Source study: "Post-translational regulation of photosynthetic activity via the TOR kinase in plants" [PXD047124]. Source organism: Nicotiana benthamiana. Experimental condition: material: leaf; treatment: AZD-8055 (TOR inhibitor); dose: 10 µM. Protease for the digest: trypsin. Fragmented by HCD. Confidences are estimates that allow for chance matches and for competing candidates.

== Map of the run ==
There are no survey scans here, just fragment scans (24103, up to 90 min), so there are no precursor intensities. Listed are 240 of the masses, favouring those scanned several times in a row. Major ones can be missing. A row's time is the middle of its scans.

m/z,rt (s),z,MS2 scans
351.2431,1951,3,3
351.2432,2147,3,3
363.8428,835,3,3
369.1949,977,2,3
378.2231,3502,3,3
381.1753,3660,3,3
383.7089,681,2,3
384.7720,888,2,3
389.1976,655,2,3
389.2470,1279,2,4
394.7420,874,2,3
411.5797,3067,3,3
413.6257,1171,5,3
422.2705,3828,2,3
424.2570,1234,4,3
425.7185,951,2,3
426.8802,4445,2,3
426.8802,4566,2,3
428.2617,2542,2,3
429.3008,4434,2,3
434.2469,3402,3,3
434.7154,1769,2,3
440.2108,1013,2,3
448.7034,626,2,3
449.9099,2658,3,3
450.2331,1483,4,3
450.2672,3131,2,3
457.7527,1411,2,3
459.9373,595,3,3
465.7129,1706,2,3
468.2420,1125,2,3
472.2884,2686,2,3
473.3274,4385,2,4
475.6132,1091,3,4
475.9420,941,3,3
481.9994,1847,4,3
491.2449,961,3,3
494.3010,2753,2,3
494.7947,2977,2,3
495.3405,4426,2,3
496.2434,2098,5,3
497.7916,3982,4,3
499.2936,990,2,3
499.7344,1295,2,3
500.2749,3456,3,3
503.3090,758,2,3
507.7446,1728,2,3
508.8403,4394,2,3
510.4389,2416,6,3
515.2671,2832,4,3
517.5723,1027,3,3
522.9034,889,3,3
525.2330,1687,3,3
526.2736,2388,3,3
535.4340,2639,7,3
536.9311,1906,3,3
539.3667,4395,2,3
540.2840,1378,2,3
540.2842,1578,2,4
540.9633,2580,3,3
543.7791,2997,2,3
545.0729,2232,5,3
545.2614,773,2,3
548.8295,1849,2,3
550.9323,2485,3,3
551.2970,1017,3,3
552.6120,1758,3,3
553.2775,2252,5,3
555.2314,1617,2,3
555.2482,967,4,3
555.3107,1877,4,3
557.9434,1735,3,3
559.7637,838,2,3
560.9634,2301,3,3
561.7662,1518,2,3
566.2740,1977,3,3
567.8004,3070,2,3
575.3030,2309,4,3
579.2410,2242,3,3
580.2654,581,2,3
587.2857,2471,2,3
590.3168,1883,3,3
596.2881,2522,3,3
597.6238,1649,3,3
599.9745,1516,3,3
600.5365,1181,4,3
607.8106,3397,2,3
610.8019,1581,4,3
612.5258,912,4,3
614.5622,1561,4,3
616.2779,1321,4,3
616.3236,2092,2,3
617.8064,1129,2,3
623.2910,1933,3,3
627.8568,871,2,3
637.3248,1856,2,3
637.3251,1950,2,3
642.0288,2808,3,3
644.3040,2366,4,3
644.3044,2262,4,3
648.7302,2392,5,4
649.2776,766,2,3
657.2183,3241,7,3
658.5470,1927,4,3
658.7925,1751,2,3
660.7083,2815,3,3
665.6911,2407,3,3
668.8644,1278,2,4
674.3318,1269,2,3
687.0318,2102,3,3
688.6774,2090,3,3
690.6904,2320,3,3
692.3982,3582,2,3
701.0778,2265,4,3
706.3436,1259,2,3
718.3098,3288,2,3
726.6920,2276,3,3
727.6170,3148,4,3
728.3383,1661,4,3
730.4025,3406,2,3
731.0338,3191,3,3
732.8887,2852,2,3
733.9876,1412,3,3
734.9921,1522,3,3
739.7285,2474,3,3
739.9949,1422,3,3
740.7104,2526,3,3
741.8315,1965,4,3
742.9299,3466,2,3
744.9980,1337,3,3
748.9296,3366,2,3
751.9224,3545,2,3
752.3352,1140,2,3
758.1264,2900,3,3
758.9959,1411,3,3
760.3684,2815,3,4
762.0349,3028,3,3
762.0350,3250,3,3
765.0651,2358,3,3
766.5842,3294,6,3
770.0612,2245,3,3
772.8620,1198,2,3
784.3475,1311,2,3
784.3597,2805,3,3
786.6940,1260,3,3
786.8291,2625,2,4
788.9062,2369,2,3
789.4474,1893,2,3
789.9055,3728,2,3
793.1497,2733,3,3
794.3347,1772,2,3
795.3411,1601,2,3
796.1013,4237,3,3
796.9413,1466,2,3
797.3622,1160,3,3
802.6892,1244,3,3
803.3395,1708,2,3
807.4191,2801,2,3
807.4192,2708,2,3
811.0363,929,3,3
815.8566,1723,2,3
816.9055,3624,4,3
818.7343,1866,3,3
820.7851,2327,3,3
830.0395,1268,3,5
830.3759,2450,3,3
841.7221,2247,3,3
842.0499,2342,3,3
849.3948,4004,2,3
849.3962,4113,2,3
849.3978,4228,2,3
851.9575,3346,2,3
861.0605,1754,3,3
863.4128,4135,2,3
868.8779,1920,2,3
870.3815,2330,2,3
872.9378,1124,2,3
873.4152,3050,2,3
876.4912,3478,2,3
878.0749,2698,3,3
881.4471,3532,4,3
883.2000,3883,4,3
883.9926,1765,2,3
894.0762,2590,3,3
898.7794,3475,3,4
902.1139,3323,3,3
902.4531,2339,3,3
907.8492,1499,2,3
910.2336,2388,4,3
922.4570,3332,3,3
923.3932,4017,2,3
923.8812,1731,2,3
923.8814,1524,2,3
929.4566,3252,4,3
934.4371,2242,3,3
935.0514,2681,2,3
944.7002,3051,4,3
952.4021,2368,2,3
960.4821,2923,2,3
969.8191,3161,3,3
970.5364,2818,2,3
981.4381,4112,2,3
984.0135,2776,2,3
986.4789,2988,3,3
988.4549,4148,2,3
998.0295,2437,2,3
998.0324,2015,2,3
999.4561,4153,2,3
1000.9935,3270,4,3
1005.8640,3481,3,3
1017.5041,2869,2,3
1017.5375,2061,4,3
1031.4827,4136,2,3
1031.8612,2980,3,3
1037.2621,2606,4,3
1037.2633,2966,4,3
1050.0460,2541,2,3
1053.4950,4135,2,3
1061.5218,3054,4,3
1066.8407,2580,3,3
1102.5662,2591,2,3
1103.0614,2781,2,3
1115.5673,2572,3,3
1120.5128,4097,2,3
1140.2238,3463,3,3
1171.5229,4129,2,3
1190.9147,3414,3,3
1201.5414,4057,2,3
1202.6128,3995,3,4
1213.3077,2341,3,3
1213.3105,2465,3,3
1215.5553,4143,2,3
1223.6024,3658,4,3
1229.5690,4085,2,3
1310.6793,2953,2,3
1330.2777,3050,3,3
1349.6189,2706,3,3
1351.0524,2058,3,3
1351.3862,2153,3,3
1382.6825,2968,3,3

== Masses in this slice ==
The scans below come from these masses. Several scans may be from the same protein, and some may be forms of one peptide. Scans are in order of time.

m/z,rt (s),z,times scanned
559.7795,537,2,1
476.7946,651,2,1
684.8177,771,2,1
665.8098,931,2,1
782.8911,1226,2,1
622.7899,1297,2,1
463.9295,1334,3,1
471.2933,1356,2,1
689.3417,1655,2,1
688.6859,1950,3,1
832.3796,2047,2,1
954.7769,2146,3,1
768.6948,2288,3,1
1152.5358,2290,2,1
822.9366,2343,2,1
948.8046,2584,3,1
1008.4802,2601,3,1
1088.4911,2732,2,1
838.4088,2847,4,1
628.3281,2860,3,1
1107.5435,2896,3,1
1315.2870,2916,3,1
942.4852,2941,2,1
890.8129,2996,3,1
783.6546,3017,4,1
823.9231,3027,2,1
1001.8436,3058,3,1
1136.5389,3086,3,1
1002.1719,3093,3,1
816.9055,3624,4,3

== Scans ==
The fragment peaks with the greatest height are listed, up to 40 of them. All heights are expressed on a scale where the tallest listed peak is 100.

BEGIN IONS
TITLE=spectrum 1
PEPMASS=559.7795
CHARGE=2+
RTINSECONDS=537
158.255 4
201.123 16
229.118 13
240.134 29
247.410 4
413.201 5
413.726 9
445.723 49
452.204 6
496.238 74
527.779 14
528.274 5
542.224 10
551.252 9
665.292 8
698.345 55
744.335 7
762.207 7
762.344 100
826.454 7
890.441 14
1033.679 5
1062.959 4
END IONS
Match: VEKPNGEM[Oxidation]AK (confidence 90%)
From: Eukaryotic translation initiation factor 3 subunit J-A-like (LOC104231997, A0A1U7X149, Nicotiana sylvestris)
Interpreted peaks: 201.123 (a2+), 229.118 (b2+), 413.726 (y8-CH4SO++), 445.723 (y8++), 527.779 (precursor-CH4SO++), 551.252 (y5+), 665.292 (y6+), 698.345 (y7-CH4SO+), 744.335 (y7-H2O+), 762.344 (y7+), 890.441 (y8+)

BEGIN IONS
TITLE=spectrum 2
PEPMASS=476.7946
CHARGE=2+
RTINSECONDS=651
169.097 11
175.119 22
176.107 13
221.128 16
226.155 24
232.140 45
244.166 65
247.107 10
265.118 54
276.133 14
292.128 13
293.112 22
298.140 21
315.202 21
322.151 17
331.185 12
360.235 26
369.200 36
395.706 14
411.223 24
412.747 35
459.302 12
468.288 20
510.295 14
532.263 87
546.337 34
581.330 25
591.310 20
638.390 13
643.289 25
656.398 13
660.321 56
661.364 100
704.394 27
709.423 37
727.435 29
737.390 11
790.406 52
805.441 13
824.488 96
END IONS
Match: KPAEIVAPK (confidence 99%)
From: Eukaryotic translation initiation factor 3 subunit J-A-like (LOC104231997, A0A1U7X149, Nicotiana sylvestris)
Interpreted peaks: 226.155 (b2+), 244.166 (y2+), 298.140 (int PAE), 315.202 (y3+), 411.223 (int PAEI), 412.747 (y8++), 510.295 (int PAEIV), 581.330 (int PAEIVA), 638.390 (b6+), 656.398 (y6+), 709.423 (b7+), 727.435 (y7+), 824.488 (y8+)

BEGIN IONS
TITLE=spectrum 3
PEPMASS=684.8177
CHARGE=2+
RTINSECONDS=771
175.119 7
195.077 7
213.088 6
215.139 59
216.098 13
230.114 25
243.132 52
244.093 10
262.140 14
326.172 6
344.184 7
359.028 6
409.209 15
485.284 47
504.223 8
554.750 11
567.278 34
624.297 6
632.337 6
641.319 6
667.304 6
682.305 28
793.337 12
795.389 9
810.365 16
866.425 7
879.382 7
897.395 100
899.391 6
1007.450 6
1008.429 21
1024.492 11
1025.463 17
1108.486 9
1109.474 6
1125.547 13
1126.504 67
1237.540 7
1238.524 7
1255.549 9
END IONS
Match: NETGTAYEEVQK (confidence 90%)
From: Protein THALLO isoform X1 (LOC107811333, A0A1S4BS60, Nicotiana tabacum)
Interpreted peaks: 216.098 (a2+), 244.093 (b2+), 795.389 (y6+), 866.425 (y7+), 1024.492 (y9+), 1125.547 (y10+)

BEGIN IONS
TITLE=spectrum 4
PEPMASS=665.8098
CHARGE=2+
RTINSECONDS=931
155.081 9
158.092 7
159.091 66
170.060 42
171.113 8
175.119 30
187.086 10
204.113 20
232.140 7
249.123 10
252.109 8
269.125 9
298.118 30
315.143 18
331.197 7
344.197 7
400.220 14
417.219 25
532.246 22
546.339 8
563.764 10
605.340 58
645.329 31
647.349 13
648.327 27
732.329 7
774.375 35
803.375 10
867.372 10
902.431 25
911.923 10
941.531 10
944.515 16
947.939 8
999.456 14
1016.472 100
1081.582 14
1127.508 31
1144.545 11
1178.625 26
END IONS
Match: WQNQELDANGR (confidence 99%)
From: Xyloglucan endotransglucosylase/hydrolase (LOC104216637, A0A1U7VAI7, Nicotiana sylvestris)
Interpreted peaks: 158.092 (y1-NH3+), 159.091 (W immonium), 175.119 (y1+), 232.140 (y2+), 298.118 (b2-NH3+), 315.143 (b2+), 417.219 (y4+), 532.246 (y5+), 563.764 (y10-H2O++), 645.329 (y6+), 774.375 (y7+), 902.431 (y8+), 999.456 (y9-NH3+), 1016.472 (y9+), 1127.508 (y10-NH3+)

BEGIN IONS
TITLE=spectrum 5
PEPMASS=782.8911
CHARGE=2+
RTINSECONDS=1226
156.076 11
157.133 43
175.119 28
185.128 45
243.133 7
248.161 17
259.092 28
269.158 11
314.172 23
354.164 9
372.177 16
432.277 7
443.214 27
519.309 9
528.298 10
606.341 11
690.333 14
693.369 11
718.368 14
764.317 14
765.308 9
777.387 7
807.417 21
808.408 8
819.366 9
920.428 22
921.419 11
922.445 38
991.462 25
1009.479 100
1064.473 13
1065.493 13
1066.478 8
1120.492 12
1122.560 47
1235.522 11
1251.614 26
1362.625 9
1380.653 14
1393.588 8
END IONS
Match: ALEELSDNSSSAITK (confidence 99%)
From: THO complex subunit 2 (LOC104212507, A0A1U7UVN6, Nicotiana sylvestris)
Interpreted peaks: 157.133 (a2+), 185.128 (b2+), 243.133 (int LE), 248.161 (y2+), 259.092 (int EE), 314.172 (b3+), 354.164 (int LEE-H2O), 372.177 (int LEE), 432.277 (y4+), 443.214 (b4+), 519.309 (y5+), 606.341 (y6+), 693.369 (y7+), 807.417 (y8+), 922.445 (y9+), 991.462 (y10-H2O+), 1009.479 (y10+), 1122.560 (y11+), 1251.614 (y12+), 1362.625 (y13-H2O+), 1380.653 (y13+)

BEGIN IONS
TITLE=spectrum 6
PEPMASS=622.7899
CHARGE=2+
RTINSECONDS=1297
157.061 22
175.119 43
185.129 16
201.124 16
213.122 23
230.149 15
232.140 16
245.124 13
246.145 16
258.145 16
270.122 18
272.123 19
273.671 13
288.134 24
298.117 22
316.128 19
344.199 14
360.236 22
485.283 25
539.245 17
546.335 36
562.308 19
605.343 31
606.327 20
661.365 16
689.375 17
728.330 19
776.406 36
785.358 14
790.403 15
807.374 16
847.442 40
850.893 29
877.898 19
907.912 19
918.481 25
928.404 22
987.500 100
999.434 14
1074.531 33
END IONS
Match: EAALGDANADAIN (confidence 55%)
From: Ribulose bisphosphate carboxylase/oxygenase activase 2, chloroplastic (RCA, Q40565, Nicotiana tabacum) (or a close relative), if the peptide is right
Interpreted peaks: 246.145 (y2+), 272.123 (b3+), 539.245 (b6-H2O+), 785.358 (y8-H2O+), 928.404 (b10+), 999.434 (b11+)

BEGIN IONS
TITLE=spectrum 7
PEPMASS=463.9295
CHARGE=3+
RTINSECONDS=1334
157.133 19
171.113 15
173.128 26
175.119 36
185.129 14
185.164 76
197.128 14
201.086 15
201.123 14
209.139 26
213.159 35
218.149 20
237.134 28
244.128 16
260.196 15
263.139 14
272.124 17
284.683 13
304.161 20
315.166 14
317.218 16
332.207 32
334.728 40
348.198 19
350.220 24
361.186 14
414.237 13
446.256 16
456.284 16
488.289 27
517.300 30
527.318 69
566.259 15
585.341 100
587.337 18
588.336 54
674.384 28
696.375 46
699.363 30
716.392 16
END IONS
Match: KDVLAFQAAEVAK (confidence 99%)
From: ABC transporter F family member 4-like (LOC104223746, A0A1U7W0J8, Nicotiana sylvestris)
Interpreted peaks: 201.123 (y2-NH3+), 218.149 (y2+), 244.128 (b2+), 272.124 (int AAE), 317.218 (y3+), 446.256 (y4+), 456.284 (b4+), 517.300 (y5+), 527.318 (b5+), 588.336 (y6+), 674.384 (b6+), 699.363 (y7-NH3+), 716.392 (y7+)

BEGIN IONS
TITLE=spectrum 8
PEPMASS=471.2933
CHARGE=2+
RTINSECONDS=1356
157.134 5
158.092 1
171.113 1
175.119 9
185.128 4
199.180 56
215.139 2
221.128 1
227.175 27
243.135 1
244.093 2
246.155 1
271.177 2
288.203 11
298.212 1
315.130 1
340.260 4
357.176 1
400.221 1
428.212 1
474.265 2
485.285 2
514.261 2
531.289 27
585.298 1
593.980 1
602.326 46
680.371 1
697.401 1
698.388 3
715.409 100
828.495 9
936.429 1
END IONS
Match: LLLGEAIGR (confidence 75%)
Interpreted peaks: 157.134 (int AI-CO), 158.092 (y1-NH3+), 171.113 (int LG), 175.119 (y1+), 185.128 (int AI), 199.180 (a2+), 227.175 (b2+), 340.260 (b3+), 585.298 (y6-NH3+), 602.326 (y6+), 697.401 (y7-H2O+), 698.388 (y7-NH3+), 715.409 (y7+), 828.495 (y8+)

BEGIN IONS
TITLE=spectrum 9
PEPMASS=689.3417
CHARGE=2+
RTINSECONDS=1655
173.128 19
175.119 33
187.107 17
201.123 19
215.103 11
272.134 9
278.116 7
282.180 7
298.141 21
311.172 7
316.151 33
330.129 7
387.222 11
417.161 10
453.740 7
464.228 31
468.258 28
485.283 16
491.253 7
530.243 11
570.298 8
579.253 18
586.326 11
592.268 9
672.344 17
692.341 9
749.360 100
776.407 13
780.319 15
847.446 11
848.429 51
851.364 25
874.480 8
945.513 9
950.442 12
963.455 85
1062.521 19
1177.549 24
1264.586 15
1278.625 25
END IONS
Match: LSDVDVGIDMGTR (confidence 90%)
From: ABC transporter F family member 4-like (LOC104223746, A0A1U7W0J8, Nicotiana sylvestris)
Interpreted peaks: 173.128 (a2+), 175.119 (y1+), 187.107 (int DV-CO), 201.123 (b2+), 215.103 (int DV), 298.141 (b3-H2O+), 316.151 (b3+), 330.129 (int DVD), 417.161 (int SDVD), 464.228 (y4+), 530.243 (b5+), 579.253 (y5+), 692.341 (y6+), 749.360 (y7+), 848.429 (y8+), 963.455 (y9+), 1062.521 (y10+), 1177.549 (y11+), 1264.586 (y12+)

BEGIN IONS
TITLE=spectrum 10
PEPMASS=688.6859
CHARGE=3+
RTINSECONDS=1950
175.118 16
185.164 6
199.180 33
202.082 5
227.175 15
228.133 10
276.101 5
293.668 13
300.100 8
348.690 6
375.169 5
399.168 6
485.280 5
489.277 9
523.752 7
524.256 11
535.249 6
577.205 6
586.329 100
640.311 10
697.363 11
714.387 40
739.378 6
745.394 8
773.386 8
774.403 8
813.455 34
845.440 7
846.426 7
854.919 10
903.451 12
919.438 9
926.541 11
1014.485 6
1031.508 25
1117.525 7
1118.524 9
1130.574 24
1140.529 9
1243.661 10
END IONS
Match: LLEYGNMLVQEQ[Deamidated]ENVKR (confidence 65%); alternatively LLEYGNMLVQEQEN[Deamidated]VKR (confidence 30%)
From: Ribulose bisphosphate carboxylase/oxygenase activase 2, chloroplastic (RCA, Q40565, Nicotiana tabacum) (or a close relative)
Interpreted peaks (first sequence): 175.118 (y1+), 199.180 (a2+), 227.175 (b2+), 773.386 (y13++), 774.403 (y6+), 854.919 (y14++), 903.451 (y7+), 919.438 (y15++), 1014.485 (y8-NH3+), 1031.508 (y8+), 1130.574 (y9+), 1243.661 (y10+)

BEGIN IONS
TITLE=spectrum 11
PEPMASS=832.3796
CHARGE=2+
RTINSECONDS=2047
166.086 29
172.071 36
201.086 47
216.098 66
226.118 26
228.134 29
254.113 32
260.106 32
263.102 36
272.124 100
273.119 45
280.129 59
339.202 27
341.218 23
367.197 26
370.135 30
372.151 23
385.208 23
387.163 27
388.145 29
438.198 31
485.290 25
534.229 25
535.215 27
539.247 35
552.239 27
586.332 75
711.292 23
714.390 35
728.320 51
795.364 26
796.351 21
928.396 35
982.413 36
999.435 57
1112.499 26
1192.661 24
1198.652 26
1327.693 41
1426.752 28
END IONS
Match: EAALGDANADAINTGNF (confidence 99%)
From: Ribulose bisphosphate carboxylase/oxygenase activase 2, chloroplastic (RCA, Q40565, Nicotiana tabacum)
Interpreted peaks: 166.086 (y1+), 172.071 (int GN), 201.086 (b2+), 216.098 (int NT), 228.134 (int IN), 254.113 (b3-H2O+), 263.102 (y2-NH3+), 272.124 (b3+), 273.119 (int NTG), 280.129 (y2+), 367.197 (b4-H2O+), 372.151 (int DANA), 385.208 (b4+), 387.163 (int NTGN), 438.198 (y4+), 534.229 (y5-H2O+), 535.215 (y5-NH3+), 539.247 (b6-H2O+), 552.239 (y5+), 795.364 (b9-H2O+), 796.351 (b9-NH3+), 928.396 (b10+), 982.413 (b11-NH3+), 999.435 (b11+)

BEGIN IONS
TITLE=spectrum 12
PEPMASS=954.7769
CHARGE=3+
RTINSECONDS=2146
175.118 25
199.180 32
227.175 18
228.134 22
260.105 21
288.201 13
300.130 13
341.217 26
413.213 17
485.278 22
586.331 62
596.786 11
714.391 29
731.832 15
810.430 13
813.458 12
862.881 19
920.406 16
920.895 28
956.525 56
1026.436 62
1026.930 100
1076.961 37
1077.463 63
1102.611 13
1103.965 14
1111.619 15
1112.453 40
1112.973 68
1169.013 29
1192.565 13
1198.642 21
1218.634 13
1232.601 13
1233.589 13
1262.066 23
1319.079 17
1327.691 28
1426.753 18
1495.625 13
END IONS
Match: LLNGQLATPDDFDDDAMVAGDDREIR (confidence 90%)
From: Protein THALLO isoform X1 (LOC107811333, A0A1S4BS60, Nicotiana tabacum)
Interpreted peaks: 175.118 (y1+), 199.180 (a2+), 227.175 (b2+), 228.134 (int VAG), 288.201 (y2+), 300.130 (int NGQ), 341.217 (b3+), 413.213 (int LNGQ), 731.832 (y13++), 862.881 (y15++), 920.406 (y16++), 1026.436 (y18++), 1026.930 (y18++ isotope), 1076.961 (y19++), 1077.463 (y19++ isotope), 1103.965 (y20-NH3++), 1169.013 (y21++), 1232.601 (y11+)

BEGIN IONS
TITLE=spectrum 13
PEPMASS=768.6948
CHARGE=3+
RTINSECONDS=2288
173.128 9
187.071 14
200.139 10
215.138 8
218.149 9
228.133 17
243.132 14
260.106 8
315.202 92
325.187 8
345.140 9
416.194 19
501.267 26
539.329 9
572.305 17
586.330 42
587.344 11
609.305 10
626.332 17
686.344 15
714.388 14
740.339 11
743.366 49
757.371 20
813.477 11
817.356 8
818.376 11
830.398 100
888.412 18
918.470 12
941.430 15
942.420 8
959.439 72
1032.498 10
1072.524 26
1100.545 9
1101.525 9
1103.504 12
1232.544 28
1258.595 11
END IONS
Match: MGINPIMMSAGELESGNAGEPAK (confidence 99%)
From: Ribulose bisphosphate carboxylase/oxygenase activase 2, chloroplastic (RCA, Q40565, Nicotiana tabacum) (or a close relative)
Interpreted peaks: 187.071 (int GE), 200.139 (y2-H2O+), 215.138 (int EL-CO), 218.149 (y2+), 228.133 (int IN), 243.132 (int EL), 315.202 (y3+), 325.187 (int INP), 345.140 (int SAGE), 416.194 (b4+), 501.267 (y5+), 572.305 (y6+), 609.305 (b6-NH3+), 626.332 (b6+), 686.344 (y7+), 740.339 (b7-NH3+), 743.366 (y8+), 757.371 (b7+), 830.398 (y9+), 888.412 (b8+), 941.430 (y10-H2O+), 942.420 (y10-NH3+), 959.439 (y10+), 1072.524 (y11+), 1103.504 (b11+), 1232.544 (b12+), 1258.595 (y13+)

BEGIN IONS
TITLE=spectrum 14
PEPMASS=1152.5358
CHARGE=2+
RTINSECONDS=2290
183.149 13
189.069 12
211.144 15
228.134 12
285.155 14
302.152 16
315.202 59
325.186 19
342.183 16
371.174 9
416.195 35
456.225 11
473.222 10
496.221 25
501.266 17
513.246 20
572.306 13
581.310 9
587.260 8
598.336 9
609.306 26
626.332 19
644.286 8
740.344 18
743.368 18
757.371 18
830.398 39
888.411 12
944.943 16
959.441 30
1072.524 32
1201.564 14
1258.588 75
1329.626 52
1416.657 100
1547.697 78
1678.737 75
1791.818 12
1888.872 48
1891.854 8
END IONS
The same neutral mass as scan 13, in a different charge state and at about the same time. The peaks in common include scan 13's y3+, y5+, y6+, y8+, y9+, y10+, y11+ and y13+.
Match: MGINPIMMSAGELESGNAGEPAK (confidence 99%)
From: Ribulose bisphosphate carboxylase/oxygenase activase 2, chloroplastic (RCA, Q40565, Nicotiana tabacum) (or a close relative)
Interpreted peaks: 183.149 (int PI-CO), 189.069 (b2+), 211.144 (int PI), 228.134 (int IN), 285.155 (int GIN), 302.152 (b3+), 315.202 (y3+), 325.186 (int INP), 342.183 (int PIM), 416.195 (b4+), 456.225 (int NPIM), 473.222 (int PIMM), 496.221 (b5-NH3+), 501.266 (y5+), 513.246 (b5+), 572.306 (y6+), 598.336 (a6+), 609.306 (b6-NH3+), 626.332 (b6+), 740.344 (b7-NH3+), 743.368 (y8+), 757.371 (b7+), 830.398 (y9+), 888.411 (b8+), 944.943 (y19++), 959.441 (y10+), 1072.524 (y11+), 1201.564 (y12+), 1258.588 (y13+), 1329.626 (y14+), 1416.657 (y15+), 1547.697 (y16+), 1678.737 (y17+), 1791.818 (y18+), 1888.872 (y19+)

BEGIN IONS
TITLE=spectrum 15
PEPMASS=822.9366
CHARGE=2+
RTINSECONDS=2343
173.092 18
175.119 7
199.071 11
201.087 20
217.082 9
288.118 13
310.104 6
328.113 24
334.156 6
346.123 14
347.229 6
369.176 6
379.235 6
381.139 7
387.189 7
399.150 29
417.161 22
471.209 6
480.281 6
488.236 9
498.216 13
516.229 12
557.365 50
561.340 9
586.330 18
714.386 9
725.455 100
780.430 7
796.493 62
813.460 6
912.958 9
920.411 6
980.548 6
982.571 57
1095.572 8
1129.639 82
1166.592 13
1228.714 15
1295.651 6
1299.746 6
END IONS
Match: ESEAVFWAPAPLTVK (confidence 99%)
From: Eukaryotic translation initiation factor 3 subunit J-A-like (LOC104231997, A0A1U7X149, Nicotiana sylvestris)
Interpreted peaks: 173.092 (int EA-CO), 199.071 (b2-H2O+), 201.087 (int EA), 217.082 (b2+), 288.118 (int SEA), 328.113 (b3-H2O+), 334.156 (int FW), 346.123 (b3+), 347.229 (y3+), 379.235 (int PAPL), 387.189 (int SEAV), 399.150 (b4-H2O+), 417.161 (b4+), 480.281 (int PAPLT), 488.236 (a5+), 498.216 (b5-H2O+), 516.229 (b5+), 557.365 (y5+), 725.455 (y7+), 796.493 (y8+), 920.411 (b8+), 982.571 (y9+), 1129.639 (y10+), 1228.714 (y11+), 1299.746 (y12+)

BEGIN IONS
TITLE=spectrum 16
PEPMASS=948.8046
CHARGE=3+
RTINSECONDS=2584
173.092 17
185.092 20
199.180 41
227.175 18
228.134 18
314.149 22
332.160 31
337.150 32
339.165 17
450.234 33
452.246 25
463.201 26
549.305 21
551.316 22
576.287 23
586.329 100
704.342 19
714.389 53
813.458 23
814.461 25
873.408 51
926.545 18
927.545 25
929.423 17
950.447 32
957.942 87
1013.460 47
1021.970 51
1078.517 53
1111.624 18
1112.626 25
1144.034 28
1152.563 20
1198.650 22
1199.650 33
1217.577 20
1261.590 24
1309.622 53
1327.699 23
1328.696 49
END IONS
Match: IIPSFMLQGGDFTLGDGRGGESIYGEK (confidence 90%)
From: Peptidyl-prolyl cis-trans isomerase (LOC104233755, A0A1U7X022, Nicotiana sylvestris)
Interpreted peaks: 199.180 (a2+), 227.175 (b2+), 314.149 (int PSF-H2O), 332.160 (int PSF), 463.201 (int PSFM), 576.287 (int PSFML), 704.342 (int PSFMLQ), 873.408 (y25+++), 929.423 (y18++), 957.942 (y19++), 1013.460 (y20-NH3++), 1021.970 (y20++), 1078.517 (y21++), 1144.034 (y22++), 1152.563 (y11+), 1217.577 (y23++), 1309.622 (y25++)

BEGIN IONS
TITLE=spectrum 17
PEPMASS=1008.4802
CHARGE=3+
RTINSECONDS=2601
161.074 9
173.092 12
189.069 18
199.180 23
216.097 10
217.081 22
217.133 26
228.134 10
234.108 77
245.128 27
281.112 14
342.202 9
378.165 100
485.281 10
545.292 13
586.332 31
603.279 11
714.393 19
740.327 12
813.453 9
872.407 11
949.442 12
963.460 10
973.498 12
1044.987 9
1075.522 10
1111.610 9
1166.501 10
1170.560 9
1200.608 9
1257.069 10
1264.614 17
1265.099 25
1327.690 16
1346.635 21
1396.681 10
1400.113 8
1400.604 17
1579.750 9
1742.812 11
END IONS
Match: GMVDSLFQAPTGTGTHHAVLQSYEYVSQ (confidence 60%)
From: Ribulose bisphosphate carboxylase/oxygenase activase 2, chloroplastic (RCA, Q40565, Nicotiana tabacum) (or a close relative), if the peptide is right
Interpreted peaks: 161.074 (a2+), 189.069 (b2+), 216.097 (y2-H2O+), 217.081 (y2-NH3+), 234.108 (y2+), 603.279 (b6+), 949.442 (b9+)

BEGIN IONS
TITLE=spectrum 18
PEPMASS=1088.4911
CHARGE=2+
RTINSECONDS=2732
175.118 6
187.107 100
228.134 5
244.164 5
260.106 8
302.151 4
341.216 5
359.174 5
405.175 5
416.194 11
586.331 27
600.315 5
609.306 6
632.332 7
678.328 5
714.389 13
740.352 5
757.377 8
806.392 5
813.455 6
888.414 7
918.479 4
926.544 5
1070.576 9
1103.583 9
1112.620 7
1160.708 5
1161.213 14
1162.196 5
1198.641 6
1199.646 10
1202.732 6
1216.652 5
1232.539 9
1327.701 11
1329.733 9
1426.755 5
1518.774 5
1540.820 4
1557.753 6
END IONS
Relative to scan 14, the neutral mass is about 128.09 Da lighter. Recurring here: scan 14's b3+, b4+, b7+ and b8+. Moved by the same mass: that scan's y3+ to 187.107 (y2+ here).
Match: MGINPIMMSAGELESGNAGEPA (confidence 90%)
From: Ribulose bisphosphate carboxylase/oxygenase activase 2, chloroplastic (RCA, Q40565, Nicotiana tabacum) (or a close relative)
Interpreted peaks: 187.107 (y2+), 302.151 (b3+), 416.194 (b4+), 609.306 (b6-NH3+), 740.352 (b7-NH3+), 757.377 (b7+), 888.414 (b8+), 1232.539 (b12+)

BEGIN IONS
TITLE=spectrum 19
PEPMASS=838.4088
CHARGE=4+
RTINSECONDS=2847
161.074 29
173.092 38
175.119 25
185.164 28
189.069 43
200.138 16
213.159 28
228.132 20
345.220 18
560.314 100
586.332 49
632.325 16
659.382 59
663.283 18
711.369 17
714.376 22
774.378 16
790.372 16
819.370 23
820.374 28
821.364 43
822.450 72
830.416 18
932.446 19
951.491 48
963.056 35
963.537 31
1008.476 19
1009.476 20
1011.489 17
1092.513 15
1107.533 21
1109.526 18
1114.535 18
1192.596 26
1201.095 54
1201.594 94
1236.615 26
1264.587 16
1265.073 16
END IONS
Match: GMVDSLFQ[Deamidated]APTGTGTHHAVLQSYEYVSQGLR (confidence 70%); alternatively GMVDSLFQAPTGTGTHHAVLQSYEYVSQGLR as its M+1 isotope (confidence 10%)
From: Ribulose bisphosphate carboxylase/oxygenase activase 2, chloroplastic (RCA, Q40565, Nicotiana tabacum) (or a close relative), if the peptide is right
Interpreted peaks (first sequence): 161.074 (a2+), 175.119 (y1+), 185.164 (int VL-CO), 189.069 (b2+), 213.159 (int VL), 345.220 (y3+), 560.314 (y5+), 659.382 (y6+), 822.450 (y7+), 951.491 (y8+), 1011.489 (b20++), 1201.095 (y22++), 1201.594 (y10+), 1236.615 (y23++)

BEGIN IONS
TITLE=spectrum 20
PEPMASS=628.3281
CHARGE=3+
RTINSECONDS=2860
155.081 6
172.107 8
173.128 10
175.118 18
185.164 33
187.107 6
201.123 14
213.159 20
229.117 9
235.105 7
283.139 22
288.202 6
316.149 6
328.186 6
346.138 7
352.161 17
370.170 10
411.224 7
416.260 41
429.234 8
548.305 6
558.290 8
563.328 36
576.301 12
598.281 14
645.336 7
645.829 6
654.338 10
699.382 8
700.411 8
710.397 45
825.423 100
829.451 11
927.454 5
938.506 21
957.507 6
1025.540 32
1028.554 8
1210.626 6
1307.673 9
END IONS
Match: IVDTFPGQSIDFFGALR (confidence 99%)
From: Ribulose bisphosphate carboxylase/oxygenase activase 2, chloroplastic (RCA, Q40565, Nicotiana tabacum)
Interpreted peaks: 155.081 (int PG), 173.128 (int SI-CO), 175.118 (y1+), 185.164 (a2+), 201.123 (int SI), 213.159 (b2+), 229.117 (int ID), 283.139 (int PGQ), 288.202 (y2+), 316.149 (int VDT), 328.186 (b3+), 370.170 (int PGQS), 411.224 (b4-H2O+), 416.260 (y4+), 429.234 (b4+), 548.305 (a5+), 558.290 (b5-H2O+), 563.328 (y5+), 576.301 (b5+), 598.281 (int PGQSID), 645.336 (y12-H2O++), 645.829 (y12-NH3++), 654.338 (y12++), 710.397 (y6+), 825.423 (y7+), 927.454 (b9-H2O+), 938.506 (y8+), 1025.540 (y9+), 1210.626 (y11+), 1307.673 (y12+)

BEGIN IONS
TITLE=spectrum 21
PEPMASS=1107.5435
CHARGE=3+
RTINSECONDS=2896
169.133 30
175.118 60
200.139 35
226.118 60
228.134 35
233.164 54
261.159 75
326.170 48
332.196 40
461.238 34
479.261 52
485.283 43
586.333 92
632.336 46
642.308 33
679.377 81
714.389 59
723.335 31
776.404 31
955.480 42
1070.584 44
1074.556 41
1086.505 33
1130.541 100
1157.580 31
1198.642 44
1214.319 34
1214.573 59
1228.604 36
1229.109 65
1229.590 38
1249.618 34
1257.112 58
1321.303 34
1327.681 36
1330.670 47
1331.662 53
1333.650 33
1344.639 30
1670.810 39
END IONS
Match: no confident match

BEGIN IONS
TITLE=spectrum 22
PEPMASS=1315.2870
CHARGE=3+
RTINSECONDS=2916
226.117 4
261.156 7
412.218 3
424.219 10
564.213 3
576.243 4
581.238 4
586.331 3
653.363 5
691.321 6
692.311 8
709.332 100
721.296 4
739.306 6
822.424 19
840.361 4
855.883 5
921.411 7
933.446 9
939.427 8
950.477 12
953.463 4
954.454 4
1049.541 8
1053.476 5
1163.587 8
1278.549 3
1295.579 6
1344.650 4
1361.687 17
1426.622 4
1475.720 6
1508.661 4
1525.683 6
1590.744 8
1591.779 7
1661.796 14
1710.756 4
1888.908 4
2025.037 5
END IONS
Match: MGGTTQYTVNNQMVNATLMNIADNPTNVQLPGMYNK (confidence 99%)
From: Ribulose bisphosphate carboxylase/oxygenase activase 2, chloroplastic (RCA, Q40565, Nicotiana tabacum) (or a close relative)
Interpreted peaks: 261.156 (y2+), 412.218 (int PTNV), 424.219 (y3+), 576.243 (b6+), 653.363 (int PTNVQL), 692.311 (y6-NH3+), 709.332 (y6+), 721.296 (b7-H2O+), 739.306 (b7+), 822.424 (y7+), 840.361 (b8+), 921.411 (b9-H2O+), 933.446 (y8-NH3+), 939.427 (b9+), 950.477 (y8+), 1049.541 (y9+), 1053.476 (b10+), 1163.587 (y10+), 1278.549 (b12-NH3+), 1295.579 (b12+), 1344.650 (y12-NH3+), 1361.687 (y12+), 1426.622 (b13+), 1475.720 (y13+), 1508.661 (b14-NH3+), 1525.683 (b14+), 1590.744 (y14+), 1661.796 (y15+), 1710.756 (b16+), 1888.908 (y17+)

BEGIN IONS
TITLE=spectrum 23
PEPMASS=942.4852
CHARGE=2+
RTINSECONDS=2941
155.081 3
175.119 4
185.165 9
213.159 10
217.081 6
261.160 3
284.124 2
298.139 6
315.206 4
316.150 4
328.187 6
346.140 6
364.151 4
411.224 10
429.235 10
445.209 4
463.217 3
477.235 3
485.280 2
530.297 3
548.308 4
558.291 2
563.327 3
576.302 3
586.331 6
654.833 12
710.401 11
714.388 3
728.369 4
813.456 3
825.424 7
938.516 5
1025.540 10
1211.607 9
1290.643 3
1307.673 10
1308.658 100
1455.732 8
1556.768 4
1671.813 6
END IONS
Relative to scan 20, this peptide measures about 0.99 Da heavier. The peaks in common include scan 20's b4+, b5+, y1+, y5+, y6+, y7+, y8+ and y9+. Moved by the same mass, divided by the ion's charge: scan 20's y11+ to 1211.607, y12+ to 1308.658, y12++ to 654.833.
Match: IVDTFPGQ[Deamidated]SIDFFGALR (confidence 95%)
From: Ribulose bisphosphate carboxylase/oxygenase activase 2, chloroplastic (RCA, Q40565, Nicotiana tabacum)
Interpreted peaks: 155.081 (int PG), 175.119 (y1+), 185.165 (a2+), 213.159 (b2+), 217.081 (int DT), 284.124 (int PGQ[Deamidated]), 298.139 (int VDT-H2O), 316.150 (int VDT), 328.187 (b3+), 346.140 (int DTF-H2O), 364.151 (int DTF), 411.224 (b4-H2O+), 429.235 (b4+), 463.217 (int VDTF), 548.308 (a5+), 558.291 (b5-H2O+), 563.327 (y5+), 576.302 (b5+), 654.833 (y12++), 710.401 (y6+), 728.369 (y13++), 825.424 (y7+), 938.516 (y8+), 1025.540 (y9+), 1211.607 (y11+), 1290.643 (y12-H2O+), 1308.658 (y12+), 1455.732 (y13+), 1556.768 (y14+), 1671.813 (y15+)

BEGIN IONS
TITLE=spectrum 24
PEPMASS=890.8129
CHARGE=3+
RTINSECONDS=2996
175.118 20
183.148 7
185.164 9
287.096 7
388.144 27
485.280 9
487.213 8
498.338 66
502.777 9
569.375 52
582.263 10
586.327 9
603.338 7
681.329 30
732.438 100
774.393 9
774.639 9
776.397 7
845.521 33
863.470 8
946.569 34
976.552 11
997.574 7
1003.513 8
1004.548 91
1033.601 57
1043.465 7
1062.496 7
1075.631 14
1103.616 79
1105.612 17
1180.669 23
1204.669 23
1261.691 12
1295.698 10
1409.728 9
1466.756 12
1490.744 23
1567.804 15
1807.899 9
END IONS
Match: [Gln->pyro-Glu]-QENARVPIIVTGNDFSTLYAPLIR (confidence 99%)
From: Ribulose bisphosphate carboxylase/oxygenase activase 2, chloroplastic (RCA, Q40565, Nicotiana tabacum) (or a close relative)
Interpreted peaks: 175.118 (y1+), 287.096 (int GND), 388.144 (int TGND), 498.338 (y4+), 502.777 (b9++), 569.375 (y5+), 582.263 (b5+), 681.329 (b6+), 732.438 (y6+), 845.521 (y7+), 946.569 (y8+), 976.552 (a9+), 1004.548 (b9+), 1033.601 (y9+), 1103.616 (b10+), 1180.669 (y10+), 1204.669 (b11+), 1261.691 (b12+), 1295.698 (y11+), 1409.728 (y12+), 1466.756 (y13+), 1490.744 (b14+), 1567.804 (y14+), 1807.899 (b17-H2O+)

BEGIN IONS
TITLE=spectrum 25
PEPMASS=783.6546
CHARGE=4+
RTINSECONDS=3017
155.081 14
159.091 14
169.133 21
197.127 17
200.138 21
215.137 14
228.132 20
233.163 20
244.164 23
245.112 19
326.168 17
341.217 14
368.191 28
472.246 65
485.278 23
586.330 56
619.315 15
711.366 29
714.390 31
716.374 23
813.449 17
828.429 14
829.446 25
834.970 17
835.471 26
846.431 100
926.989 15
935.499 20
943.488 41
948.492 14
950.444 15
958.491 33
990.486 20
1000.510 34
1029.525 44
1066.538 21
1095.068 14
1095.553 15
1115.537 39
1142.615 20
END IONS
Match: KWVSGTGIEAIGDKLLNSFDGPPTFEQPK (confidence 90%)
From: Ribulose bisphosphate carboxylase/oxygenase activase 2, chloroplastic (RCA, Q40565, Nicotiana tabacum)
Interpreted peaks: 155.081 (int GP), 159.091 (W immonium), 200.138 (int LN-CO), 228.132 (int LN), 244.164 (y2+), 341.217 (int LLN), 472.246 (y8++), 711.366 (b20+++), 716.374 (b7+), 828.429 (y7-H2O+), 829.446 (b8+), 834.970 (b16++), 835.471 (b16++ isotope), 846.431 (y7+), 926.989 (b18-NH3++), 935.499 (b18++), 943.488 (y8+), 958.491 (b9+), 1000.510 (y9+), 1029.525 (b10+), 1066.538 (b20++), 1095.068 (b21++), 1115.537 (y10+), 1142.615 (b11+)

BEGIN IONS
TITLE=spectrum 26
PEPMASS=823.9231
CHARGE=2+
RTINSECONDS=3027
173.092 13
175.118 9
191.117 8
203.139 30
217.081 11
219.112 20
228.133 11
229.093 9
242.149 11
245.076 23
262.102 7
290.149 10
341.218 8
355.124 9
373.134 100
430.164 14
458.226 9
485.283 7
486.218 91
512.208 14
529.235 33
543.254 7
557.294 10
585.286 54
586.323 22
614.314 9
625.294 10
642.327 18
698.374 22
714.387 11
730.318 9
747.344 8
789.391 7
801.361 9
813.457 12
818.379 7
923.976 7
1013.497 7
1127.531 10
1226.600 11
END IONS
Match: DEQLVISNNNVFAAL (confidence 99%)
From: Eukaryotic translation initiation factor 3 subunit J-A-like (LOC104231997, A0A1U7X149, Nicotiana sylvestris)
Interpreted peaks: 191.117 (int FA-CO), 203.139 (y2+), 217.081 (a2+), 219.112 (int FA), 229.093 (int NN), 242.149 (int QL), 245.076 (b2+), 290.149 (int FAA), 341.218 (int QLV), 355.124 (b3-H2O+), 373.134 (b3+), 430.164 (int SNNN), 458.226 (a4+), 486.218 (b4+), 557.294 (a5+), 585.286 (b5+), 698.374 (b6+), 1013.497 (b9+), 1127.531 (b10+), 1226.600 (b11+)

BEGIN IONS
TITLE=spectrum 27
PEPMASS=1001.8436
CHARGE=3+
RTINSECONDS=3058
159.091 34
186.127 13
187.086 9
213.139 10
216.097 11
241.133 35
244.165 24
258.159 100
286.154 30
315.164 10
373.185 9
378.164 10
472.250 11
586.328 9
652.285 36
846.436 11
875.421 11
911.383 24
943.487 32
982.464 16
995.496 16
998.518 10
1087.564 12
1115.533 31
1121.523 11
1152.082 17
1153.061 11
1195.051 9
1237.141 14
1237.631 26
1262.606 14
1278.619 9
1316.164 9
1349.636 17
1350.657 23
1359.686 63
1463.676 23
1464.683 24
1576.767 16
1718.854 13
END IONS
Compared with scan 25, the neutral mass is about 128.08 Da lighter. The peaks in common include scan 25's y2+, y7+, y8+, y8++ and y10+.
Match: WVSGTGIEAIGDKLLNSFDGPPTFEQPK (confidence 99%)
From: Ribulose bisphosphate carboxylase/oxygenase activase 2, chloroplastic (RCA, Q40565, Nicotiana tabacum)
Interpreted peaks: 159.091 (W immonium), 216.097 (int GTG), 244.165 (y2+), 258.159 (a2+), 286.154 (b2+), 315.164 (int LNS), 373.185 (b3+), 378.164 (int TFE), 472.250 (y8++), 846.436 (y7+), 943.487 (y8+), 995.496 (y18++), 1087.564 (y20++), 1115.533 (y10+), 1152.082 (y21++), 1237.141 (y23++), 1262.606 (y11+), 1316.164 (y25++), 1349.636 (y12+), 1359.686 (y26++), 1463.676 (y13+), 1464.683 (y13+ isotope), 1576.767 (y14+)

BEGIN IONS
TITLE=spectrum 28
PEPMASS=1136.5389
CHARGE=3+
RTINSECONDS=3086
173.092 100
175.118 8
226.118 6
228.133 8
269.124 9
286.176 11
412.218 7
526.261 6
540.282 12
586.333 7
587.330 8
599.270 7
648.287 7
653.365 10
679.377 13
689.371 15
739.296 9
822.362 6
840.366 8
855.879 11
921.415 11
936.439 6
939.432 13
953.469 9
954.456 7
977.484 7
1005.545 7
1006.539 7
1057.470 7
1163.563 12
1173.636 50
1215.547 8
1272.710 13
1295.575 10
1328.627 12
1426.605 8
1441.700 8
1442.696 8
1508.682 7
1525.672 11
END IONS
Relative to scan 22, the neutral mass is about 536.24 Da lighter. Shared peaks include scan 22's b7+, b8+, b9+, b12+, b13+ and b14+. Shifted by that mass: scan 22's y6+ to 173.092 (y2+ here), y7+ to 286.176 (y3+ here).
Match: MGGTTQYTVNNQMVNATLMNIADNPTNVQLPG (confidence 90%)
From: Ribulose bisphosphate carboxylase/oxygenase activase 2, chloroplastic (RCA, Q40565, Nicotiana tabacum) (or a close relative)
Interpreted peaks: 173.092 (y2+), 286.176 (y3+), 412.218 (int PTNV), 653.365 (int PTNVQL), 739.296 (b7+), 840.366 (b8+), 921.415 (b9-H2O+), 939.432 (b9+), 1295.575 (b12+), 1426.605 (b13+), 1525.672 (b14+)

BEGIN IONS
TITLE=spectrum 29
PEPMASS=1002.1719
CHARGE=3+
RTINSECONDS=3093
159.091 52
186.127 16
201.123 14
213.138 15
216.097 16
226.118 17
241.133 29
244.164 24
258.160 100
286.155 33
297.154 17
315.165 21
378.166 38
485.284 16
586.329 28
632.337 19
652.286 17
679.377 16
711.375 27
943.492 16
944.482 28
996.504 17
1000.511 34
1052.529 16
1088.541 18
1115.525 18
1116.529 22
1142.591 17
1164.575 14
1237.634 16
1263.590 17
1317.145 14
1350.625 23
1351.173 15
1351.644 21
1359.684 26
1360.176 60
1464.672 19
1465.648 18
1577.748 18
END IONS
Match: no peptide assigned

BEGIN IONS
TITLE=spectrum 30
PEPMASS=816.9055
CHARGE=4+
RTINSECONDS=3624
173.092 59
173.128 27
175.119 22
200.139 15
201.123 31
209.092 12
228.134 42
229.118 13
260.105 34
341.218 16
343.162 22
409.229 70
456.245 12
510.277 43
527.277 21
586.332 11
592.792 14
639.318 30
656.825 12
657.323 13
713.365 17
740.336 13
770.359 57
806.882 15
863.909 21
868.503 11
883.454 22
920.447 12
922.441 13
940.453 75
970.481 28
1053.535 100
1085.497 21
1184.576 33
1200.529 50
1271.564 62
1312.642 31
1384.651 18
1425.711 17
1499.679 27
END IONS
Match: INSFEQFC[Carbamidomethyl]INLTNEKLQQHFNQHVFK as its M+1 isotope (confidence 25%); alternatively INSFEQ[Deamidated]FC[Carbamidomethyl]INLTNEKLQQHFNQHVFK (confidence 15%); alternatively INSFEQFC[Carbamidomethyl]IN[Deamidated]LTNEKLQQHFNQHVFK (confidence 5%); alternatively INSFEQFC[Carbamidomethyl]INLTN[Deamidated]EKLQQHFNQHVFK (confidence 5%)
From: Myosin-12 isoform X1 (LOC104222532, A0A1U7VWA5, Nicotiana sylvestris), if the peptide is right
Interpreted peaks (first sequence): 200.139 (a2+), 228.134 (b2+), 592.792 (y9++), 656.825 (y10++), 657.323 (y10++ isotope), 713.365 (y11++), 940.453 (y15-H2O++), 1184.576 (y9+), 1312.642 (y10+), 1425.711 (y11+)

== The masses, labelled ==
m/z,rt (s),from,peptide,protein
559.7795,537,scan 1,VEKPNGEM[Oxidation]AK,Eukaryotic translation initiation factor 3 subunit J-A-like (A0A1U7X149)
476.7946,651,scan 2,KPAEIVAPK,Eukaryotic translation initiation factor 3 subunit J-A-like (A0A1U7X149)
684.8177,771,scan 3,NETGTAYEEVQK,Protein THALLO isoform X1 (A0A1S4BS60)
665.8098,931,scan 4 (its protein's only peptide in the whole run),WQNQELDANGR,Xyloglucan endotransglucosylase/hydrolase (A0A1U7VAI7) (rests on one peptide)
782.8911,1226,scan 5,ALEELSDNSSSAITK,THO complex subunit 2 (A0A1U7UVN6)
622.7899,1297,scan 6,EAALGDANADAIN (uncertain),"RCA (or a close relative), if the peptide is right"
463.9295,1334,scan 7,KDVLAFQAAEVAK,ABC transporter F family member 4-like (A0A1U7W0J8)
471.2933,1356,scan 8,LLLGEAIGR (uncertain),-
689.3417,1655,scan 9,LSDVDVGIDMGTR,ABC transporter F family member 4-like (A0A1U7W0J8)
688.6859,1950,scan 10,LLEYGNMLVQEQ[Deamidated]ENVKR (site uncertain),RCA (or a close relative)
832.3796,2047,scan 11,EAALGDANADAINTGNF,RCA
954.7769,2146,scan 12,LLNGQLATPDDFDDDAMVAGDDREIR,Protein THALLO isoform X1 (A0A1S4BS60)
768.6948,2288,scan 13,MGINPIMMSAGELESGNAGEPAK,RCA (or a close relative)
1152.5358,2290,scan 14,MGINPIMMSAGELESGNAGEPAK,RCA (or a close relative)
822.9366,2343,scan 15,ESEAVFWAPAPLTVK,Eukaryotic translation initiation factor 3 subunit J-A-like (A0A1U7X149)
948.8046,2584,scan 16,IIPSFMLQGGDFTLGDGRGGESIYGEK,Peptidyl-prolyl cis-trans isomerase (A0A1U7X022)
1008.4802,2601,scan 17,GMVDSLFQAPTGTGTHHAVLQSYEYVSQ (uncertain),"RCA (or a close relative), if the peptide is right"
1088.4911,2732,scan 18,MGINPIMMSAGELESGNAGEPA,RCA (or a close relative)
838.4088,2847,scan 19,GMVDSLFQ[Deamidated]APTGTGTHHAVLQSYEYVSQGLR (uncertain),"RCA (or a close relative), if the peptide is right"
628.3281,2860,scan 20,IVDTFPGQSIDFFGALR,RCA
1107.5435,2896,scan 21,no label,-
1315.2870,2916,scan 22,MGGTTQYTVNNQMVNATLMNIADNPTNVQLPGMYNK,RCA (or a close relative)
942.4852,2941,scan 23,IVDTFPGQ[Deamidated]SIDFFGALR,RCA
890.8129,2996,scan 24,[Gln->pyro-Glu]-QENARVPIIVTGNDFSTLYAPLIR,RCA (or a close relative)
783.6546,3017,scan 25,KWVSGTGIEAIGDKLLNSFDGPPTFEQPK,RCA
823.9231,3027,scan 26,DEQLVISNNNVFAAL,Eukaryotic translation initiation factor 3 subunit J-A-like (A0A1U7X149)
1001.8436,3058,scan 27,WVSGTGIEAIGDKLLNSFDGPPTFEQPK,RCA
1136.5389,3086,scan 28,MGGTTQYTVNNQMVNATLMNIADNPTNVQLPG,RCA (or a close relative)
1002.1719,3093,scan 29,no label,-
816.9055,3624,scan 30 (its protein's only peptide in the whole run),INSFEQFC[Carbamidomethyl]INLTNEKLQQHFNQHVFK as its M+1 isotope (only a guess),"Myosin-12 isoform X1 (A0A1U7VWA5), if the peptide is right (rests on one peptide)"

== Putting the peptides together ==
- Scans 1, 2, 15 and 26: 4 peptides of Eukaryotic translation initiation factor 3 subunit J-A-like (LOC104231997, A0A1U7X149, Nicotiana sylvestris). These scans cover residues 9-23, 53-67, 149-157 and 203-212 of its 321 residues.
- Scans 3 and 12: 2 peptides of Protein THALLO isoform X1 (LOC107811333, A0A1S4BS60, Nicotiana tabacum). These scans cover residues 205-216 and 444-469 of its 657 residues.
- Scans 7 and 9: 2 peptides of ABC transporter F family member 4-like (LOC104223746, A0A1U7W0J8, Nicotiana sylvestris). These scans cover residues 120-132 and 515-527 of its 725 residues.
- Scans 10, 11, 13, 14, 18, 20, 22, 23, 24, 25, 27 and 28: 10 peptides of Ribulose bisphosphate carboxylase/oxygenase activase 2, chloroplastic (RCA, Q40565, Nicotiana tabacum). These scans cover residues 186-208, 241-300, 337-353, 363-391, 397-413 and 423-439 of its 439 residues. 6 of the peptides could also come from a close relative. Scans 6, 17 and 19 may belong here too.